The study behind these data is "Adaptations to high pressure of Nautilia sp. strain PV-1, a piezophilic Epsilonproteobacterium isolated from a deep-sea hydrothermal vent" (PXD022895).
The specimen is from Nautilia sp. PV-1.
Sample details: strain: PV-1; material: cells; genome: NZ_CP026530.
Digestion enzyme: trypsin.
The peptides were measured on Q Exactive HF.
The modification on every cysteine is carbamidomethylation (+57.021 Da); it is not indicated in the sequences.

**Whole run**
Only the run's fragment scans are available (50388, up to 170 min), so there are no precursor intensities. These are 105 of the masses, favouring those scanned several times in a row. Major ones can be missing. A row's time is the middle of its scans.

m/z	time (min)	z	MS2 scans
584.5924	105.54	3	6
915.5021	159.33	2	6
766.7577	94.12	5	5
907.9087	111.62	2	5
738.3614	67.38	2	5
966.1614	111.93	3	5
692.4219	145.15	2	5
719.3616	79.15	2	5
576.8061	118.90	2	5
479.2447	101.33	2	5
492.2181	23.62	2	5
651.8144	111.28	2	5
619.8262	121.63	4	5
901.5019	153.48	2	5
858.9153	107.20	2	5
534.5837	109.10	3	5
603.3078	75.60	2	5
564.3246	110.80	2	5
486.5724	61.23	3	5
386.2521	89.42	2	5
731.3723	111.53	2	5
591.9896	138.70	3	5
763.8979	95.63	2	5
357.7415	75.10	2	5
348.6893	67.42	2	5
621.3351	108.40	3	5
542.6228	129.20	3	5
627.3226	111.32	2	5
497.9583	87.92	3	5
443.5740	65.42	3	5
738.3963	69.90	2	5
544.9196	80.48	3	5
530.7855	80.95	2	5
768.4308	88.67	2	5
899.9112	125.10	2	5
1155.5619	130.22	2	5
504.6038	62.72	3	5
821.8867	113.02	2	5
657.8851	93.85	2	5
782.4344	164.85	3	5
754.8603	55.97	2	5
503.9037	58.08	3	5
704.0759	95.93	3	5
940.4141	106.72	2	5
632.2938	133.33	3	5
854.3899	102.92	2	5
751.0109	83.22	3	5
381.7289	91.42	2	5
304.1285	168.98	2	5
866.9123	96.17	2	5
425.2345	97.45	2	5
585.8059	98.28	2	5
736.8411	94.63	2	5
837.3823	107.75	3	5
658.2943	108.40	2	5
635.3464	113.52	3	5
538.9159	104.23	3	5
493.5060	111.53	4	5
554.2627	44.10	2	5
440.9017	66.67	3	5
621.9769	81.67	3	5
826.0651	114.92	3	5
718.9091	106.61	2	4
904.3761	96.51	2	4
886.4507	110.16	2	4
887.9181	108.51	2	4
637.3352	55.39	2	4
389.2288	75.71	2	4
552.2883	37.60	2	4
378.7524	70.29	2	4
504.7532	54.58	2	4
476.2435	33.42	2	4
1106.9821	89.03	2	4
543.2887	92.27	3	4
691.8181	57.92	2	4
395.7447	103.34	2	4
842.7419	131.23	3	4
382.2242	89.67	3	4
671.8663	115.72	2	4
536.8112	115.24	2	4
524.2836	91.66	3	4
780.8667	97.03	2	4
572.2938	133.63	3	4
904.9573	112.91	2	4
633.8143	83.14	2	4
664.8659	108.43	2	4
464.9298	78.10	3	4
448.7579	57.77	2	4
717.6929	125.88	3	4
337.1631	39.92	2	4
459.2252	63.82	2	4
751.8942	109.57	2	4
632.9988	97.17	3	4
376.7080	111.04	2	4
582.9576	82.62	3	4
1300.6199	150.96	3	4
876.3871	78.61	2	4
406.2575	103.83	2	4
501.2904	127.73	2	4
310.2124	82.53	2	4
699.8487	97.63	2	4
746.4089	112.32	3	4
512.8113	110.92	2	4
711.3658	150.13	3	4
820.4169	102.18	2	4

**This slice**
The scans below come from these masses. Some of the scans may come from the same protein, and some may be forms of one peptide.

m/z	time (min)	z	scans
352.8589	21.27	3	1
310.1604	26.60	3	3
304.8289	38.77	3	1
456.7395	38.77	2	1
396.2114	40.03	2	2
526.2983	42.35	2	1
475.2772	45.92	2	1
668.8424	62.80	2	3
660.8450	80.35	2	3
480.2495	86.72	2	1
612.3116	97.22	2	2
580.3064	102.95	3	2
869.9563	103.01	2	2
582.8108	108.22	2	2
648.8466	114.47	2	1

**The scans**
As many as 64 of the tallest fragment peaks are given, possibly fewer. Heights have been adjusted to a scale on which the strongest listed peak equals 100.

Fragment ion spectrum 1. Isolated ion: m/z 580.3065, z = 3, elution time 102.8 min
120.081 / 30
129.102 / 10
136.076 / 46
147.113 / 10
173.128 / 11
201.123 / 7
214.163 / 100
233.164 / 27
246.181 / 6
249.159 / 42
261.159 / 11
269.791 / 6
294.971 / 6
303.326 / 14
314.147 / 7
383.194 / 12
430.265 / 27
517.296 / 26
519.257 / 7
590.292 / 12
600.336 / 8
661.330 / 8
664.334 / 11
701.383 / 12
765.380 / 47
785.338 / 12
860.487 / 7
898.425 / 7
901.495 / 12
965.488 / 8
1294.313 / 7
Rank 1: YIQNAALSLTM[Oxidation]SPSVK (0.99)
From: Large ribosomal subunit protein uL1 (rplA, B9L7J3, Nautilia profundicola)
What each peak is: y1 = 147.113, y2 = 246.181, y4 = 430.265, y5 = 517.296, y6 = 664.334, y7 = 765.380, y7 2+ = 383.194, y9 = 965.488, b4 = 519.257, b5 = 590.292, b6 = 661.330, y1-H2O = 129.102, y6-CH4SO = 600.336, y7-CH4SO = 701.383, y9-CH4SO = 901.495, a2 = 249.159, int. LS-CO = 173.128, int. LS = 201.123, int. QNA = 314.147, imm(Y) = 136.076

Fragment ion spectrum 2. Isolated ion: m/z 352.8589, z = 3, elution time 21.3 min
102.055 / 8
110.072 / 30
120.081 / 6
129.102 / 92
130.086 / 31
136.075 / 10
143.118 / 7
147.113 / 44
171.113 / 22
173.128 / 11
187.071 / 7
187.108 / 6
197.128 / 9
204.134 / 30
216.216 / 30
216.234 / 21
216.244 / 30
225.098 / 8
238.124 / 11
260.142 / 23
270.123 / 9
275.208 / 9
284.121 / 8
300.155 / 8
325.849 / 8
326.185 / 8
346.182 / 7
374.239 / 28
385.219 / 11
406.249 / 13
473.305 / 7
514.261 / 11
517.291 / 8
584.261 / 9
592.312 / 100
Rank 1: KGNM[Oxidation]HVGIGK (0.85); another sequence or form (0.15)
From: Large ribosomal subunit protein uL1 (rplA, B9L7J3, Nautilia profundicola)
What each peak is: y1 = 147.113, y2 = 204.134, y4 = 374.239, y5 = 473.305, b5 = 584.261, y1-H2O = 129.102, y1-NH3 = 130.086, y2-NH3 = 187.108, b5-NH3 2+ = 284.121, imm(H) = 110.072

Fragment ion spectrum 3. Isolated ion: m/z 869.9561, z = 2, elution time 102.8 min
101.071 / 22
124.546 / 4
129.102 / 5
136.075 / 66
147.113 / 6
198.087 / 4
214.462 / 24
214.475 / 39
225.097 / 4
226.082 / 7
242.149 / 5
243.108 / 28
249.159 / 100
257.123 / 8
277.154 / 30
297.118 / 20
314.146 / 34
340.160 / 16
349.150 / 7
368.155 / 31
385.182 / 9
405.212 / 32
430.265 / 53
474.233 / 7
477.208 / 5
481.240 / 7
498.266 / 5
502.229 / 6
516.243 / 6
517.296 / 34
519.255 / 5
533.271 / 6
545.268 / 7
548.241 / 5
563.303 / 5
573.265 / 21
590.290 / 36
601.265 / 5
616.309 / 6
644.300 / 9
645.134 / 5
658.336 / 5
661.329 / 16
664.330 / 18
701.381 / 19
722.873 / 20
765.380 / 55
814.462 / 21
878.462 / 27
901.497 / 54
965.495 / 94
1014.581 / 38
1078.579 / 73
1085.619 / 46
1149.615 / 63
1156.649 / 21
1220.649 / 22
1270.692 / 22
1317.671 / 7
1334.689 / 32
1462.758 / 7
The same neutral mass as scan 1, in a different charge state and at about the same time. Recurring here: scan 1's b5, b6, y1, y4, y5, y6, y7 and y9.
Rank 1: YIQNAALSLTM[Oxidation]SPSVK (0.99)
From: Large ribosomal subunit protein uL1 (rplA, B9L7J3, Nautilia profundicola)
What each peak is: y1 = 147.113, y4 = 430.265, y5 = 517.296, y6 = 664.330, y7 = 765.380, y8 = 878.462, y9 = 965.495, y10 = 1078.579, y11 = 1149.615, y12 = 1220.649, y13 = 1334.689, y14 = 1462.758, b2 = 277.154, b3 = 405.212, b4 = 519.255, b5 = 590.290, b6 = 661.329, y1-H2O = 129.102, y7-CH4SO = 701.381, y8-CH4SO = 814.462, y9-CH4SO = 901.497, y10-CH4SO = 1014.581, y11-CH4SO = 1085.619, y12-CH4SO = 1156.649, y13-CH4SO = 1270.692, y13-NH3 = 1317.671, y14-H2O 2+ = 722.873, b4-NH3 = 502.229, b5-NH3 = 573.265, b6-NH3 = 644.300, a2 = 249.159, int. IQ = 242.149, int. QN = 243.108, int. NAA = 257.123, int. QNA = 314.146, int. QNAA = 385.182, imm(Q) = 101.071, imm(Y) = 136.075

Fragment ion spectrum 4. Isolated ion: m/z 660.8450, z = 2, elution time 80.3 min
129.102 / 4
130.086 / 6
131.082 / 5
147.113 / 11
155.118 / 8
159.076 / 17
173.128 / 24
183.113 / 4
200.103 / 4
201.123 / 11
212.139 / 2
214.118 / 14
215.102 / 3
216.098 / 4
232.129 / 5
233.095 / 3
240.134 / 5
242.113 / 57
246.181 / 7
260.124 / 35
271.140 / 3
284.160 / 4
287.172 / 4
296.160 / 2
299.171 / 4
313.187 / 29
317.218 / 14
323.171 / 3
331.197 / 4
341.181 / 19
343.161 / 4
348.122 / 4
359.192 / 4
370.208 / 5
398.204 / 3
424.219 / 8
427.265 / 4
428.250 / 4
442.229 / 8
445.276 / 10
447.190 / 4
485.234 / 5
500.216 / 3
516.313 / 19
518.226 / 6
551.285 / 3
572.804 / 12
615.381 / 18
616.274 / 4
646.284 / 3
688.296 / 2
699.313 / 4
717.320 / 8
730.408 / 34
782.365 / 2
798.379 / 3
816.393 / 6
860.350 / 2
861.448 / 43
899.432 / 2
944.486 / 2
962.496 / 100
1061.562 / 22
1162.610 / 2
Rank 1: TGTVTMDVAQAVK (0.99)
From: Large ribosomal subunit protein uL1 (rplA, B9L7J3, Nautilia profundicola)
What each peak is: y1 = 147.113, y2 = 246.181, y3 = 317.218, y4 = 445.276, y5 = 516.313, y6 = 615.381, y7 = 730.408, y8 = 861.448, y9 = 962.496, y10 = 1061.562, y11 = 1162.610, b2 = 159.076, b3 = 260.124, b4 = 359.192, y1-H2O = 129.102, y1-NH3 = 130.086, y4-H2O = 427.265, y4-NH3 = 428.250, y9-H2O = 944.486, y11-H2O 2+ = 572.804, b3-H2O = 242.113, b4-H2O = 341.181, b5-H2O = 442.229, b7-H2O = 688.296, a2 = 131.082, a3 = 232.129, a4 = 331.197, int. TV-CO = 173.128, int. TV-H2O = 183.113, int. AQ = 200.103, int. TV = 201.123, int. DV = 215.102, int. TM = 233.095, int. AQA = 271.140, int. VAQ = 299.171, int. TMD = 348.122, int. VAQA = 370.208, int. VTMD = 447.190

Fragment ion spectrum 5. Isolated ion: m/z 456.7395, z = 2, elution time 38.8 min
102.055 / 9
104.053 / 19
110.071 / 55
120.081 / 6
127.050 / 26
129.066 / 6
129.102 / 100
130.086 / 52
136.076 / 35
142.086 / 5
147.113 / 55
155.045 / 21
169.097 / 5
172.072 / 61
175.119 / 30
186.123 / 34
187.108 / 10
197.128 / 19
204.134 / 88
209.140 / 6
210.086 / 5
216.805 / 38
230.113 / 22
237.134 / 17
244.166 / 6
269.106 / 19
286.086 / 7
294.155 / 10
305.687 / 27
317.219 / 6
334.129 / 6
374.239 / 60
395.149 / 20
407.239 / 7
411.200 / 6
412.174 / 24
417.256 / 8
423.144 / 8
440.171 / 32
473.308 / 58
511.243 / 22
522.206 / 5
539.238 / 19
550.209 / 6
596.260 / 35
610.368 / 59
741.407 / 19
Relative to scan 2, the neutral mass is about 144.09 Da lighter. Recurring here: that scan's y1, y2, y4 and y5. Moved by the same mass: that scan's b5 to 440.171 (b4 here).
Rank 1: GNMHVGIGK (0.99)
From: Large ribosomal subunit protein uL1 (rplA, B9L7J3, Nautilia profundicola)
What each peak is: y1 = 147.113, y2 = 204.134, y3 = 317.219, y4 = 374.239, y5 = 473.308, y6 = 610.368, y6 2+ = 305.687, y7 = 741.407, b2 = 172.072, b4 = 440.171, b5 = 539.238, b6 = 596.260, y1-H2O = 129.102, y1-NH3 = 130.086, y2-H2O = 186.123, y2-NH3 = 187.108, b2-NH3 = 155.045, b3-NH3 = 286.086, b4-NH3 = 423.144, a4 = 412.174, a5 = 511.243, int. HV-CO = 209.140, int. HV = 237.134, int. MH = 269.106, int. HVG = 294.155, int. HVGI = 407.239, imm(M) = 104.053, imm(H) = 110.071

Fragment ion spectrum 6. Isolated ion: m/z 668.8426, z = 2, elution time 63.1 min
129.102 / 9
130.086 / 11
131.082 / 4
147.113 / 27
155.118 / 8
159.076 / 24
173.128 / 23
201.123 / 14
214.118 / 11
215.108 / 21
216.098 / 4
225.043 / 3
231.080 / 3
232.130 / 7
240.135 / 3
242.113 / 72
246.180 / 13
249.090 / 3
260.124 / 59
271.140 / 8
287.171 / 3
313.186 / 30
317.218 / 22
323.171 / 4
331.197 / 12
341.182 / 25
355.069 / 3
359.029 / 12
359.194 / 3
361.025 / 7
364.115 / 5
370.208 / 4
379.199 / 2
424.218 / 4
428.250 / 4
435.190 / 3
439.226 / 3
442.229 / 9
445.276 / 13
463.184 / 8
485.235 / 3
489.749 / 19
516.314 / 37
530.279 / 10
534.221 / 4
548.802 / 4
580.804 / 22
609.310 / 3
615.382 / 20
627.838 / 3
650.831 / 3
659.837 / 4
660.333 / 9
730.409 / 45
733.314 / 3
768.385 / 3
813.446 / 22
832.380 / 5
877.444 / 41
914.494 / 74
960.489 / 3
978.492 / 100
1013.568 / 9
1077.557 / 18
Relative to scan 4, the neutral mass is about 16.00 Da heavier. The peaks in common include scan 4's b4, y1, y2, y3, y4, y5, y6 and y7. Moved by the same mass: that scan's y8 to 877.444, y9 to 978.492, y10 to 1077.557.
Rank 1: TGTVTM[Oxidation]DVAQAVK (0.99)
From: Large ribosomal subunit protein uL1 (rplA, B9L7J3, Nautilia profundicola)
What each peak is: y1 = 147.113, y2 = 246.180, y3 = 317.218, y4 = 445.276, y5 = 516.314, y6 = 615.382, y7 = 730.409, y8 = 877.444, y8 2+ = 439.226, y9 = 978.492, y9 2+ = 489.749, y10 = 1077.557, b2 = 159.076, b3 = 260.124, b4 = 359.194, y1-H2O = 129.102, y1-NH3 = 130.086, y4-NH3 = 428.250, y8-CH4SO = 813.446, y9-CH4SO = 914.494, y9-H2O = 960.489, y10-CH4SO = 1013.568, y10-H2O 2+ = 530.279, y11-H2O 2+ = 580.804, y12-H2O 2+ = 609.310, b3-H2O = 242.113, b4-H2O = 341.182, b5-H2O = 442.229, a2 = 131.082, a3 = 232.130, a4 = 331.197, parent-H2O 2+ = 659.837, parent-NH3 2+ = 660.333, int. TV-CO = 173.128, int. TV = 201.123, int. TM[Oxidation]-H2O = 231.080, int. TM[Oxidation] = 249.090, int. AQA = 271.140, int. TM[Oxidation]D = 364.115, int. VAQA = 370.208, int. VTM[Oxidation]D = 463.184

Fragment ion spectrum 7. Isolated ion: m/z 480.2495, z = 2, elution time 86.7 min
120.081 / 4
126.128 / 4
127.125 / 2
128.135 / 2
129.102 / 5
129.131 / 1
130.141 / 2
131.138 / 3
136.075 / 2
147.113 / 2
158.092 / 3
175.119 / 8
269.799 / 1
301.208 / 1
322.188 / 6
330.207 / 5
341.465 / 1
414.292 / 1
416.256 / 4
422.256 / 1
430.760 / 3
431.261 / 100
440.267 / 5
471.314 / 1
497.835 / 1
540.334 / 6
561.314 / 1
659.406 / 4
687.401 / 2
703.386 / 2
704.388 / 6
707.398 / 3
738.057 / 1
Rank 1: no confident match

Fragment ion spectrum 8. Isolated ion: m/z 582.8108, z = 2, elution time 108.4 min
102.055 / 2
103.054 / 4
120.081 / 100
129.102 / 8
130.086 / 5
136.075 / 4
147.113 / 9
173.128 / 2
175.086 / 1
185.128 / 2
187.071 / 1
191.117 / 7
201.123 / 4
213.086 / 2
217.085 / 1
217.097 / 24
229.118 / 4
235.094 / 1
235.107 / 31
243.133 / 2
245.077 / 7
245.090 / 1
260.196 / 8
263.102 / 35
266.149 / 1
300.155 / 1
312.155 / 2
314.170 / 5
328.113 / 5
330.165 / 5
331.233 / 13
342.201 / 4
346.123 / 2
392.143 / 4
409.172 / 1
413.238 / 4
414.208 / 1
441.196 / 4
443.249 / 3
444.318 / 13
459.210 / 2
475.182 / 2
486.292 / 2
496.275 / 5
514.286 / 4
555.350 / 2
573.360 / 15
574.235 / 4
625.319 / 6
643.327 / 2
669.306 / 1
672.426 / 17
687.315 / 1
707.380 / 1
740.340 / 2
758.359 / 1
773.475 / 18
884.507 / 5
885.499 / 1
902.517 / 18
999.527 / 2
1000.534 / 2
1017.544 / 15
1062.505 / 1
Rank 1: FDETVELALK (0.99)
From: Large ribosomal subunit protein uL1 (rplA, B9L7J3, Nautilia profundicola)
What each peak is: y1 = 147.113, y2 = 260.196, y3 = 331.233, y4 = 444.318, y5 = 573.360, y6 = 672.426, y7 = 773.475, y8 = 902.517, y9 = 1017.544, b2 = 263.102, b3 = 392.143, y1-H2O = 129.102, y1-NH3 = 130.086, y5-H2O = 555.350, y8-H2O = 884.507, y8-NH3 = 885.499, y8-NH3 2+ = 443.249, y9-H2O = 999.527, b2-H2O = 245.090, b4-H2O = 475.182, a2 = 235.107, int. TV-CO = 173.128, int. LA = 185.128, int. TV = 201.123, int. VE = 229.118, int. EL = 243.133, int. DE = 245.077, int. ETV-H2O = 312.155, int. ELA = 314.170, int. DET-H2O = 328.113, int. ETV = 330.165, int. VEL = 342.201, int. DET = 346.123, int. VELA = 413.238, int. ETVE = 459.210, imm(E) = 102.055, imm(F) = 120.081, y9-H2O M+1 = 1000.534

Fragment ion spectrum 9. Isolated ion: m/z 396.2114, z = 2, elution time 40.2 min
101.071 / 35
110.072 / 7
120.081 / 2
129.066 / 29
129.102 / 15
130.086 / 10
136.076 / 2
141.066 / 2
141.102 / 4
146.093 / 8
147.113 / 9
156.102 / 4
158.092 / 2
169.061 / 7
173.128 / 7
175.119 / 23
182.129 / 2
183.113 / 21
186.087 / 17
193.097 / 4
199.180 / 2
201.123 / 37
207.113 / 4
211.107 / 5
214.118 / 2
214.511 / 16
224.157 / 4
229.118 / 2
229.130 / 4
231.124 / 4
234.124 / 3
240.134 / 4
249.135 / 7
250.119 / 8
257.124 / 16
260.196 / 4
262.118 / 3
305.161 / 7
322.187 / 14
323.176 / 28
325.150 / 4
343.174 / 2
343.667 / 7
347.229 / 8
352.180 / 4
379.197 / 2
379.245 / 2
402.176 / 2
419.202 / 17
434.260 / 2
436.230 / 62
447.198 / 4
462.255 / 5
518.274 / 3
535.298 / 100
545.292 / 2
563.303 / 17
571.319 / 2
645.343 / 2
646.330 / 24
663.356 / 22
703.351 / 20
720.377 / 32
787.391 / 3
Rank 1: AGQVNFR (0.99)
From: Large ribosomal subunit protein uL1 (rplA, B9L7J3, Nautilia profundicola)
What each peak is: y1 = 175.119, y2 = 322.187, y3 = 436.230, y4 = 535.298, y5 = 663.356, y6 = 720.377, b2 = 129.066, b3 = 257.124, y1-NH3 = 158.092, y2-NH3 = 305.161, y3-NH3 = 419.202, y4-NH3 = 518.274, y5-NH3 = 646.330, y6-NH3 = 703.351, y6-NH3 2+ = 352.180, a2 = 101.071, a3 = 229.130, int. GQ = 186.087, int. VN = 214.118, int. NF-CO = 234.124, int. NF = 262.118, imm(F) = 120.081

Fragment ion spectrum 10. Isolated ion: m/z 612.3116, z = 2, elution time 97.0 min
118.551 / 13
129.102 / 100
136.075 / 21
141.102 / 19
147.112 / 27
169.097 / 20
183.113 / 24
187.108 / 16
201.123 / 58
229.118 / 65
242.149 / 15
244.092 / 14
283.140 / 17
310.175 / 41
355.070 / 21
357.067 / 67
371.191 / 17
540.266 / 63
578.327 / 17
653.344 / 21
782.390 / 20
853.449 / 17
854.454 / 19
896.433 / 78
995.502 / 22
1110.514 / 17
Rank 1: LDVNELTEYK (0.99)
From: Large ribosomal subunit protein uL1 (rplA, B9L7J3, Nautilia profundicola)
What each peak is: y1 = 147.112, y2 = 310.175, y4 = 540.266, y5 = 653.344, y6 = 782.390, y7 = 896.433, y8 = 995.502, b2 = 229.118, y1-H2O = 129.102, a2 = 201.123, int. NE = 244.092, imm(Y) = 136.075

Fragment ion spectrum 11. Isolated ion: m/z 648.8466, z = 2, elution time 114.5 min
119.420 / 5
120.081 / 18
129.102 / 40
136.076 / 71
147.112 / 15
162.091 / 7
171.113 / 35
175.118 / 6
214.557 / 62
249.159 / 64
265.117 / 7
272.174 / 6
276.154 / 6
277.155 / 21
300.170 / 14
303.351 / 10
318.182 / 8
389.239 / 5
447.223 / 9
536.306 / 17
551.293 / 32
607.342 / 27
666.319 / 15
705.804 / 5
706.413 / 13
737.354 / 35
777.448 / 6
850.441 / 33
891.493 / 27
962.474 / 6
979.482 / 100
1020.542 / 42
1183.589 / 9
Rank 1: IYENAVAFIEK (0.99)
From: Large ribosomal subunit protein uL1 (rplA, B9L7J3, Nautilia profundicola)
What each peak is: y1 = 147.112, y2 = 276.154, y3 = 389.239, y4 = 536.306, y5 = 607.342, y6 = 706.413, y7 = 777.448, y8 = 891.493, y9 = 1020.542, y10 = 1183.589, b2 = 277.155, y1-H2O = 129.102, a2 = 249.159, int. AV = 171.113, int. VAF = 318.182, imm(F) = 120.081, imm(Y) = 136.076

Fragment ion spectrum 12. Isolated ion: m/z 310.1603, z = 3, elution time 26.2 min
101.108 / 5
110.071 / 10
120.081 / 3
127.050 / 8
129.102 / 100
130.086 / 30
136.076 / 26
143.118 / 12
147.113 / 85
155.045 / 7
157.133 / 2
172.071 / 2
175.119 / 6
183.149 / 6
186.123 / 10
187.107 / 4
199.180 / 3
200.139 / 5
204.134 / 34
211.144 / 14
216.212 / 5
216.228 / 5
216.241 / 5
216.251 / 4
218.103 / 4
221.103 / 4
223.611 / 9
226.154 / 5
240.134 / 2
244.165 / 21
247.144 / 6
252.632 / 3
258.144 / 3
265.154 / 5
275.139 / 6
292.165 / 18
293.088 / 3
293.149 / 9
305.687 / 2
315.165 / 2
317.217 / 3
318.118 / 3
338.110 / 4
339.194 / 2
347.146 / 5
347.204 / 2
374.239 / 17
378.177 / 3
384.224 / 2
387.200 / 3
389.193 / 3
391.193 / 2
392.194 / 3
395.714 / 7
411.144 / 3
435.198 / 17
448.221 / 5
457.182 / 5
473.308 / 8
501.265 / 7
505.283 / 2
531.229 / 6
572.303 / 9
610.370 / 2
Against scan 5, the neutral mass is about 15.99 Da heavier. Recurring here: that scan's b2, y1, y2, y3, y4, y5, y6 and y6 2+.
Rank 1: GNM[Oxidation]HVGIGK (0.99)
From: Large ribosomal subunit protein uL1 (rplA, B9L7J3, Nautilia profundicola)
What each peak is: y1 = 147.113, y2 = 204.134, y3 = 317.217, y4 = 374.239, y5 = 473.308, y6 = 610.370, y6 2+ = 305.687, b2 = 172.071, y1-H2O = 129.102, y1-NH3 = 130.086, y2-H2O = 186.123, y2-NH3 = 187.107, b2-NH3 = 155.045, imm(K) = 101.108, imm(H) = 110.071

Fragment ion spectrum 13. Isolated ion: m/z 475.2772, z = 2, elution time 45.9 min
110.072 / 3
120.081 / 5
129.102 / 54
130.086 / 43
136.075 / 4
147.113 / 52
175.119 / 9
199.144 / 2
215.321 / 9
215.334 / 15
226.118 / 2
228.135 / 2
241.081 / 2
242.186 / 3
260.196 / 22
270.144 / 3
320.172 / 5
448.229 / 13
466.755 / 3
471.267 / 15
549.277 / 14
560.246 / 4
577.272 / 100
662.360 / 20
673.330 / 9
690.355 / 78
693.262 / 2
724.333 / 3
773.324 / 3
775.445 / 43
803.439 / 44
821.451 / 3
Rank 1: RYQELLK (0.95)
From: Large ribosomal subunit protein uL1 (rplA, B9L7J3, Nautilia profundicola)
What each peak is: y1 = 147.113, y2 = 260.196, b2 = 320.172, b3 = 448.229, b4 = 577.272, b5 = 690.355, b6 = 803.439, y1-H2O = 129.102, y1-NH3 = 130.086, y2-H2O = 242.186, b4-NH3 = 560.246, b5-NH3 = 673.330, a4 = 549.277, a5 = 662.360, a6 = 775.445, imm(Y) = 136.075

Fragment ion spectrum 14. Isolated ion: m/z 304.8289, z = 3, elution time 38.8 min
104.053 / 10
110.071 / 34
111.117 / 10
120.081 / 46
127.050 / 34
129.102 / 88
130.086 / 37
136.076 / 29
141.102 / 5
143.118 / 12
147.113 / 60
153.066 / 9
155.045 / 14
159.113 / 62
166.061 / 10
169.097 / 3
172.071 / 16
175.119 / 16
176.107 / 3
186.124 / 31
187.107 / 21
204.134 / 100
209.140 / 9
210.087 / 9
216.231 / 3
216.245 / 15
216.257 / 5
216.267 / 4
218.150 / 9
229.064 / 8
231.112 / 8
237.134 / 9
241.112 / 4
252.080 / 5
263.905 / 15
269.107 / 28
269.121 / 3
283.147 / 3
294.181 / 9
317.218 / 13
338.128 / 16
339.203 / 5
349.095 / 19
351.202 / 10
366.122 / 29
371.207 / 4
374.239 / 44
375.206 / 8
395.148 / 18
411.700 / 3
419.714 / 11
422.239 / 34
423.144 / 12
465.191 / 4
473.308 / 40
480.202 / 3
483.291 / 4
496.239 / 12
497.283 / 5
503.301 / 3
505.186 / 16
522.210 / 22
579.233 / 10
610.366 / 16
The same neutral mass as scan 5, in a different charge state and at about the same time. The peaks in common include scan 5's b2, y1, y2, y3, y4, y5 and y6.
Rank 1: GNMHVGIGK (0.99)
From: Large ribosomal subunit protein uL1 (rplA, B9L7J3, Nautilia profundicola)
What each peak is: y1 = 147.113, y2 = 204.134, y3 = 317.218, y3 2+ = 159.113, y4 = 374.239, y5 = 473.308, y6 = 610.366, y7 2+ = 371.207, b2 = 172.071, y1-H2O = 129.102, y1-NH3 = 130.086, y2-H2O = 186.124, y2-NH3 = 187.107, y8-NH3 2+ = 419.714, b2-NH3 = 155.045, b4-NH3 = 423.144, b5-NH3 = 522.210, b6-NH3 = 579.233, int. HV-CO = 209.140, int. HV = 237.134, int. MH-CO = 241.112, int. MH = 269.107, imm(M) = 104.053, imm(H) = 110.071

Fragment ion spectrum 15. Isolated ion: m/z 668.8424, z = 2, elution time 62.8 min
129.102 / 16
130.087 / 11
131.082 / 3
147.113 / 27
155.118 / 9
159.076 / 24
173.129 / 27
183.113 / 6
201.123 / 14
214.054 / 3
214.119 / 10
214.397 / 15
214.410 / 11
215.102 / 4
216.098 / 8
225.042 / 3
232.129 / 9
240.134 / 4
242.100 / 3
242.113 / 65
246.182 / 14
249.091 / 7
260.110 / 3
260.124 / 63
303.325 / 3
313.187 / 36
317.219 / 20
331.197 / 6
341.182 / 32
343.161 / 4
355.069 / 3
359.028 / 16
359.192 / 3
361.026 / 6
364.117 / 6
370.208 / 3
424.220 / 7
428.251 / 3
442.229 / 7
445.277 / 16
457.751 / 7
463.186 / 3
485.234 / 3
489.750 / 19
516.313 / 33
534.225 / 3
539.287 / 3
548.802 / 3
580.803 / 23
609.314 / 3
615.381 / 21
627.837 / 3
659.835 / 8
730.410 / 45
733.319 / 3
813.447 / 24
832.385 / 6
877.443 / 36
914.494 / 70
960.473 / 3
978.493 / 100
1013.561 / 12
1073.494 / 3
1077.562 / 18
Same precursor as scan 6 and at about the same time. Recurring here: that scan's y4, y5, y6, y7, y8, y9, y9 2+ and y10.
Rank 1: TGTVTM[Oxidation]DVAQAVK (0.99)
From: Large ribosomal subunit protein uL1 (rplA, B9L7J3, Nautilia profundicola)
What each peak is: y1 = 147.113, y2 = 246.182, y3 = 317.219, y4 = 445.277, y5 = 516.313, y6 = 615.381, y7 = 730.410, y8 = 877.443, y9 = 978.493, y9 2+ = 489.750, y10 = 1077.562, y10 2+ = 539.287, b2 = 159.076, b3 = 260.124, b4 = 359.192, y1-H2O = 129.102, y1-NH3 = 130.087, y4-NH3 = 428.251, y8-CH4SO = 813.447, y9-CH4SO = 914.494, y9-H2O = 960.473, y9-CH4SO 2+ = 457.751, y10-CH4SO = 1013.561, y11-H2O 2+ = 580.803, y12-H2O 2+ = 609.314, b3-H2O = 242.113, b4-H2O = 341.182, b5-H2O = 442.229, b11-H2O = 1073.494, a2 = 131.082, a3 = 232.129, a4 = 331.197, parent-H2O 2+ = 659.835, int. TV-CO = 173.129, int. TV-H2O = 183.113, int. TV = 201.123, int. DV = 215.102, int. TM[Oxidation] = 249.091, int. TM[Oxidation]D = 364.117, int. VAQA = 370.208, int. VTM[Oxidation]D = 463.186

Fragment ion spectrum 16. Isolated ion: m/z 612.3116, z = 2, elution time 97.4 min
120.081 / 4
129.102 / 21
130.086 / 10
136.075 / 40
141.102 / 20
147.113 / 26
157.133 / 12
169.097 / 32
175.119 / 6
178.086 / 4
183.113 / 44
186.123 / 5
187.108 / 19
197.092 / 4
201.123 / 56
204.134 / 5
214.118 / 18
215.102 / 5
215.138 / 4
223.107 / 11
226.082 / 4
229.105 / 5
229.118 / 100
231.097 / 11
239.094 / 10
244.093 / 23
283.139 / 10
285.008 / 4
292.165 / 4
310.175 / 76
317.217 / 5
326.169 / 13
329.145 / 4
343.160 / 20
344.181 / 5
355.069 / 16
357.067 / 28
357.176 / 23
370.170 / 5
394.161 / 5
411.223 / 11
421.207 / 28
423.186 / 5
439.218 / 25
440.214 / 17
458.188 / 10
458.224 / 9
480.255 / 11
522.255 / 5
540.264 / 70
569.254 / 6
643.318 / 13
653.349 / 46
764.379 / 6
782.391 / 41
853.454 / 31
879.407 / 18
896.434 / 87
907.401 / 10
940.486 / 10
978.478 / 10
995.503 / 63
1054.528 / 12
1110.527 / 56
The same precursor as scan 10 and at about the same time. Shared peaks include that scan's b2, y1, y2, y4, y5, y6, y7 and y8.
Rank 1: LDVNELTEYK (0.99)
From: Large ribosomal subunit protein uL1 (rplA, B9L7J3, Nautilia profundicola)
What each peak is: y1 = 147.113, y2 = 310.175, y3 = 439.218, y4 = 540.264, y5 = 653.349, y6 = 782.391, y7 = 896.434, y8 = 995.503, y9 = 1110.527, b2 = 229.118, y1-H2O = 129.102, y1-NH3 = 130.086, y2-H2O = 292.165, y3-H2O = 421.207, y4-H2O = 522.255, y6-H2O = 764.379, y7-NH3 = 879.407, y8-NH3 = 978.478, a2 = 201.123, int. VN-CO = 186.123, int. DV-CO = 187.108, int. VN = 214.118, int. DV = 215.102, int. LT = 215.138, int. NE-H2O = 226.082, int. TE = 231.097, int. NE = 244.093, int. ELT-H2O = 326.169, int. DVN = 329.145, int. VNE = 343.160, int. ELT = 344.181, int. NEL = 357.176, int. TEY = 394.161, int. DVNE = 458.188, int. NELT = 458.224, imm(Y) = 136.075

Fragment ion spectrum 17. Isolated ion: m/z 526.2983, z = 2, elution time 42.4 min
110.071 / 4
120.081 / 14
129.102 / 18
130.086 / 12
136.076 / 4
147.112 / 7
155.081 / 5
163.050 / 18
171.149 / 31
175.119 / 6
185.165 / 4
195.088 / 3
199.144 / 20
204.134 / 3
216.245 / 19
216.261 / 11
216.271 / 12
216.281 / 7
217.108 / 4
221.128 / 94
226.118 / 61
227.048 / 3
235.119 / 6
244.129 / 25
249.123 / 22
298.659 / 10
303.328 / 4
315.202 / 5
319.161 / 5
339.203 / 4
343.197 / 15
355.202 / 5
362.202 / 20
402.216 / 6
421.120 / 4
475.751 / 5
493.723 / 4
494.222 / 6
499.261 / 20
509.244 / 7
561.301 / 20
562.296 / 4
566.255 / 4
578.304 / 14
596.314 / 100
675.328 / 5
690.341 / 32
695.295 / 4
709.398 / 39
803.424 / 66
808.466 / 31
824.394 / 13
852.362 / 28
Rank 1: GSVVLPHGTGK (0.99)
From: Large ribosomal subunit protein uL1 (rplA, B9L7J3, Nautilia profundicola)
What each peak is: y1 = 147.112, y2 = 204.134, y4 = 362.202, y5 = 499.261, y6 = 596.314, y6 2+ = 298.659, y7 = 709.398, y7 2+ = 355.202, y8 = 808.466, b3 = 244.129, b4 = 343.197, y1-H2O = 129.102, y1-NH3 = 130.086, y6-H2O = 578.304, b3-H2O = 226.118, a4 = 315.202, int. VV-CO = 171.149, int. HG = 195.088, int. VV = 199.144, int. PH = 235.119, imm(H) = 110.071

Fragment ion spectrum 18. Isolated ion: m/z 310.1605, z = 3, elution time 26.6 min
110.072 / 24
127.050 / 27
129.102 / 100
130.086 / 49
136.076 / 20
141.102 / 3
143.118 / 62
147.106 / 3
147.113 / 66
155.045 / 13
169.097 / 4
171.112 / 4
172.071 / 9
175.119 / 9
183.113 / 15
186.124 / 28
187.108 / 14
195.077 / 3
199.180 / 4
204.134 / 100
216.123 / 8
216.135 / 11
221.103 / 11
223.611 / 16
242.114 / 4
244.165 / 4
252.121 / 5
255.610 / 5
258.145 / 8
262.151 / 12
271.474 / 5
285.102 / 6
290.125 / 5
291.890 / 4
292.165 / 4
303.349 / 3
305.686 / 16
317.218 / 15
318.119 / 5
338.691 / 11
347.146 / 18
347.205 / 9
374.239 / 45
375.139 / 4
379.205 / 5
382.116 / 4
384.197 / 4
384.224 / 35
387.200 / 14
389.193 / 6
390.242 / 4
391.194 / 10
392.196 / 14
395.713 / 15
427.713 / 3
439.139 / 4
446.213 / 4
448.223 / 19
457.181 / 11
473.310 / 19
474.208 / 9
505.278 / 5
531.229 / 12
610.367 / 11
The same precursor as scan 12 and at about the same time. Recurring here: scan 12's b2, y1, y2, y3, y4, y5, y6 and y6 2+.
Rank 1: GNM[Oxidation]HVGIGK (0.99)
From: Large ribosomal subunit protein uL1 (rplA, B9L7J3, Nautilia profundicola)
What each peak is: y1 = 147.113, y2 = 204.134, y3 = 317.218, y4 = 374.239, y5 = 473.310, y6 = 610.367, y6 2+ = 305.686, y7 2+ = 379.205, b2 = 172.071, y1-H2O = 129.102, y1-NH3 = 130.086, y2-H2O = 186.124, y2-NH3 = 187.108, y7-CH4SO 2+ = 347.205, y8-NH3 2+ = 427.713, b2-NH3 = 155.045, b4-NH3 = 439.139, imm(H) = 110.072

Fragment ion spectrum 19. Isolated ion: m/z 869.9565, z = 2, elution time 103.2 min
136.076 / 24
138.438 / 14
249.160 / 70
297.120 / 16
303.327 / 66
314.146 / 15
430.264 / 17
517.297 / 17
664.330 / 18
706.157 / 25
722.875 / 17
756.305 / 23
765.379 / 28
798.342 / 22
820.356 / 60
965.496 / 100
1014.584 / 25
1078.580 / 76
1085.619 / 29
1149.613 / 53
The same neutral mass as scan 1, in a different charge state and at about the same time. Recurring here: that scan's y4, y5, y6, y7 and y9.
Rank 1: YIQNAALSLTM[Oxidation]SPSVK (0.90)
From: Large ribosomal subunit protein uL1 (rplA, B9L7J3, Nautilia profundicola)
What each peak is: y4 = 430.264, y5 = 517.297, y6 = 664.330, y7 = 765.379, y9 = 965.496, y10 = 1078.580, y11 = 1149.613, y10-CH4SO = 1014.584, y11-CH4SO = 1085.619, y14-H2O 2+ = 722.875, a2 = 249.160, int. QNA = 314.146, imm(Y) = 136.076

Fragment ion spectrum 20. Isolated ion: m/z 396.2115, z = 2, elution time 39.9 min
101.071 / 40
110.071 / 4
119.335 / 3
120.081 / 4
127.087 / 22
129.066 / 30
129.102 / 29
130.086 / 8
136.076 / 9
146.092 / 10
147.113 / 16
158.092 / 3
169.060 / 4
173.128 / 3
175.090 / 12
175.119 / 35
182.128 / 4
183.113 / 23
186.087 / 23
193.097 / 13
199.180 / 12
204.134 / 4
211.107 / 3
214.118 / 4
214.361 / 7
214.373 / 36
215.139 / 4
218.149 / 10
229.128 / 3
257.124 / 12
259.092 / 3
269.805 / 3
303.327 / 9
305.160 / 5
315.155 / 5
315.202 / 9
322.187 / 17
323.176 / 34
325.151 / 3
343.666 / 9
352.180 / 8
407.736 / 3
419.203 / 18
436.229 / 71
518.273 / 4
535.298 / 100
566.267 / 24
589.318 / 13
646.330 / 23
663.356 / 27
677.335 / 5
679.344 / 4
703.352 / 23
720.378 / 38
The same precursor as scan 9 and at about the same time. The peaks in common include that scan's b2, b3, y1, y2, y3, y4, y5 and y6.
Rank 1: AGQVNFR (0.99)
From: Large ribosomal subunit protein uL1 (rplA, B9L7J3, Nautilia profundicola)
What each peak is: y1 = 175.119, y2 = 322.187, y3 = 436.229, y4 = 535.298, y5 = 663.356, y6 = 720.378, b2 = 129.066, b3 = 257.124, y1-NH3 = 158.092, y2-NH3 = 305.160, y3-NH3 = 419.203, y4-NH3 = 518.273, y5-NH3 = 646.330, y6-NH3 = 703.352, y6-NH3 2+ = 352.180, a2 = 101.071, a3 = 229.128, int. GQ = 186.087, int. VN = 214.118, imm(F) = 120.081

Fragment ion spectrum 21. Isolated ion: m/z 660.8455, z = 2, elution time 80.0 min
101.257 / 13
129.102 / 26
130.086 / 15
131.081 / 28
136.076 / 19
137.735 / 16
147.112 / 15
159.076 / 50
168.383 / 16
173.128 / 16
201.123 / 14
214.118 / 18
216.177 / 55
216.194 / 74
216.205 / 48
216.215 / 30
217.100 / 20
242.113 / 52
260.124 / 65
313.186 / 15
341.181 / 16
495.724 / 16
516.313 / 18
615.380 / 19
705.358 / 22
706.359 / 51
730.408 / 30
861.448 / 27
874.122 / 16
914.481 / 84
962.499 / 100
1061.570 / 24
Same precursor as scan 4 and at about the same time. Recurring here: scan 4's b3, y1, y5, y6, y7, y8, y9 and y10.
Rank 1: TGTVTMDVAQAVK (0.99)
From: Large ribosomal subunit protein uL1 (rplA, B9L7J3, Nautilia profundicola)
What each peak is: y1 = 147.112, y5 = 516.313, y6 = 615.380, y7 = 730.408, y8 = 861.448, y9 = 962.499, y10 = 1061.570, b2 = 159.076, b3 = 260.124, y1-H2O = 129.102, y1-NH3 = 130.086, b3-H2O = 242.113, b4-H2O = 341.181, a2 = 131.081, int. TV-CO = 173.128, int. TV = 201.123

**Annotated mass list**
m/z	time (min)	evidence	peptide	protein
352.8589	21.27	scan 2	KGNM[Oxidation]HVGIGK	rplA
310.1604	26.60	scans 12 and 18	GNM[Oxidation]HVGIGK	rplA
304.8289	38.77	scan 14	GNMHVGIGK	rplA
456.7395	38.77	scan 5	GNMHVGIGK	rplA
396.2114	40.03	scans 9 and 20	AGQVNFR	rplA
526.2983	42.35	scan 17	GSVVLPHGTGK	rplA
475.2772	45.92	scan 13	RYQELLK	rplA
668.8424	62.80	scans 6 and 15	TGTVTM[Oxidation]DVAQAVK	rplA
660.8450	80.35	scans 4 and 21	TGTVTMDVAQAVK	rplA
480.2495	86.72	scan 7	unassigned	-
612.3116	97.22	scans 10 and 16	LDVNELTEYK	rplA
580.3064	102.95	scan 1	YIQNAALSLTM[Oxidation]SPSVK	rplA
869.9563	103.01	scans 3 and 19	YIQNAALSLTM[Oxidation]SPSVK	rplA
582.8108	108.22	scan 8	FDETVELALK	rplA
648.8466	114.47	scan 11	IYENAVAFIEK	rplA

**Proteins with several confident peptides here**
- Scans 1, 2, 3, 4, 5, 6, 8, 9, 10, 11, 12, 13, 14, 15, 16, 17, 18, 19, 20 and 21: 10 peptides of Large ribosomal subunit protein uL1 (rplA, B9L7J3, Nautilia profundicola). These scans cover residues 8-14, 38-47, 61-71, 142-154, 158-164, 168-177, 185-195 and 208-233 of its 233 residues.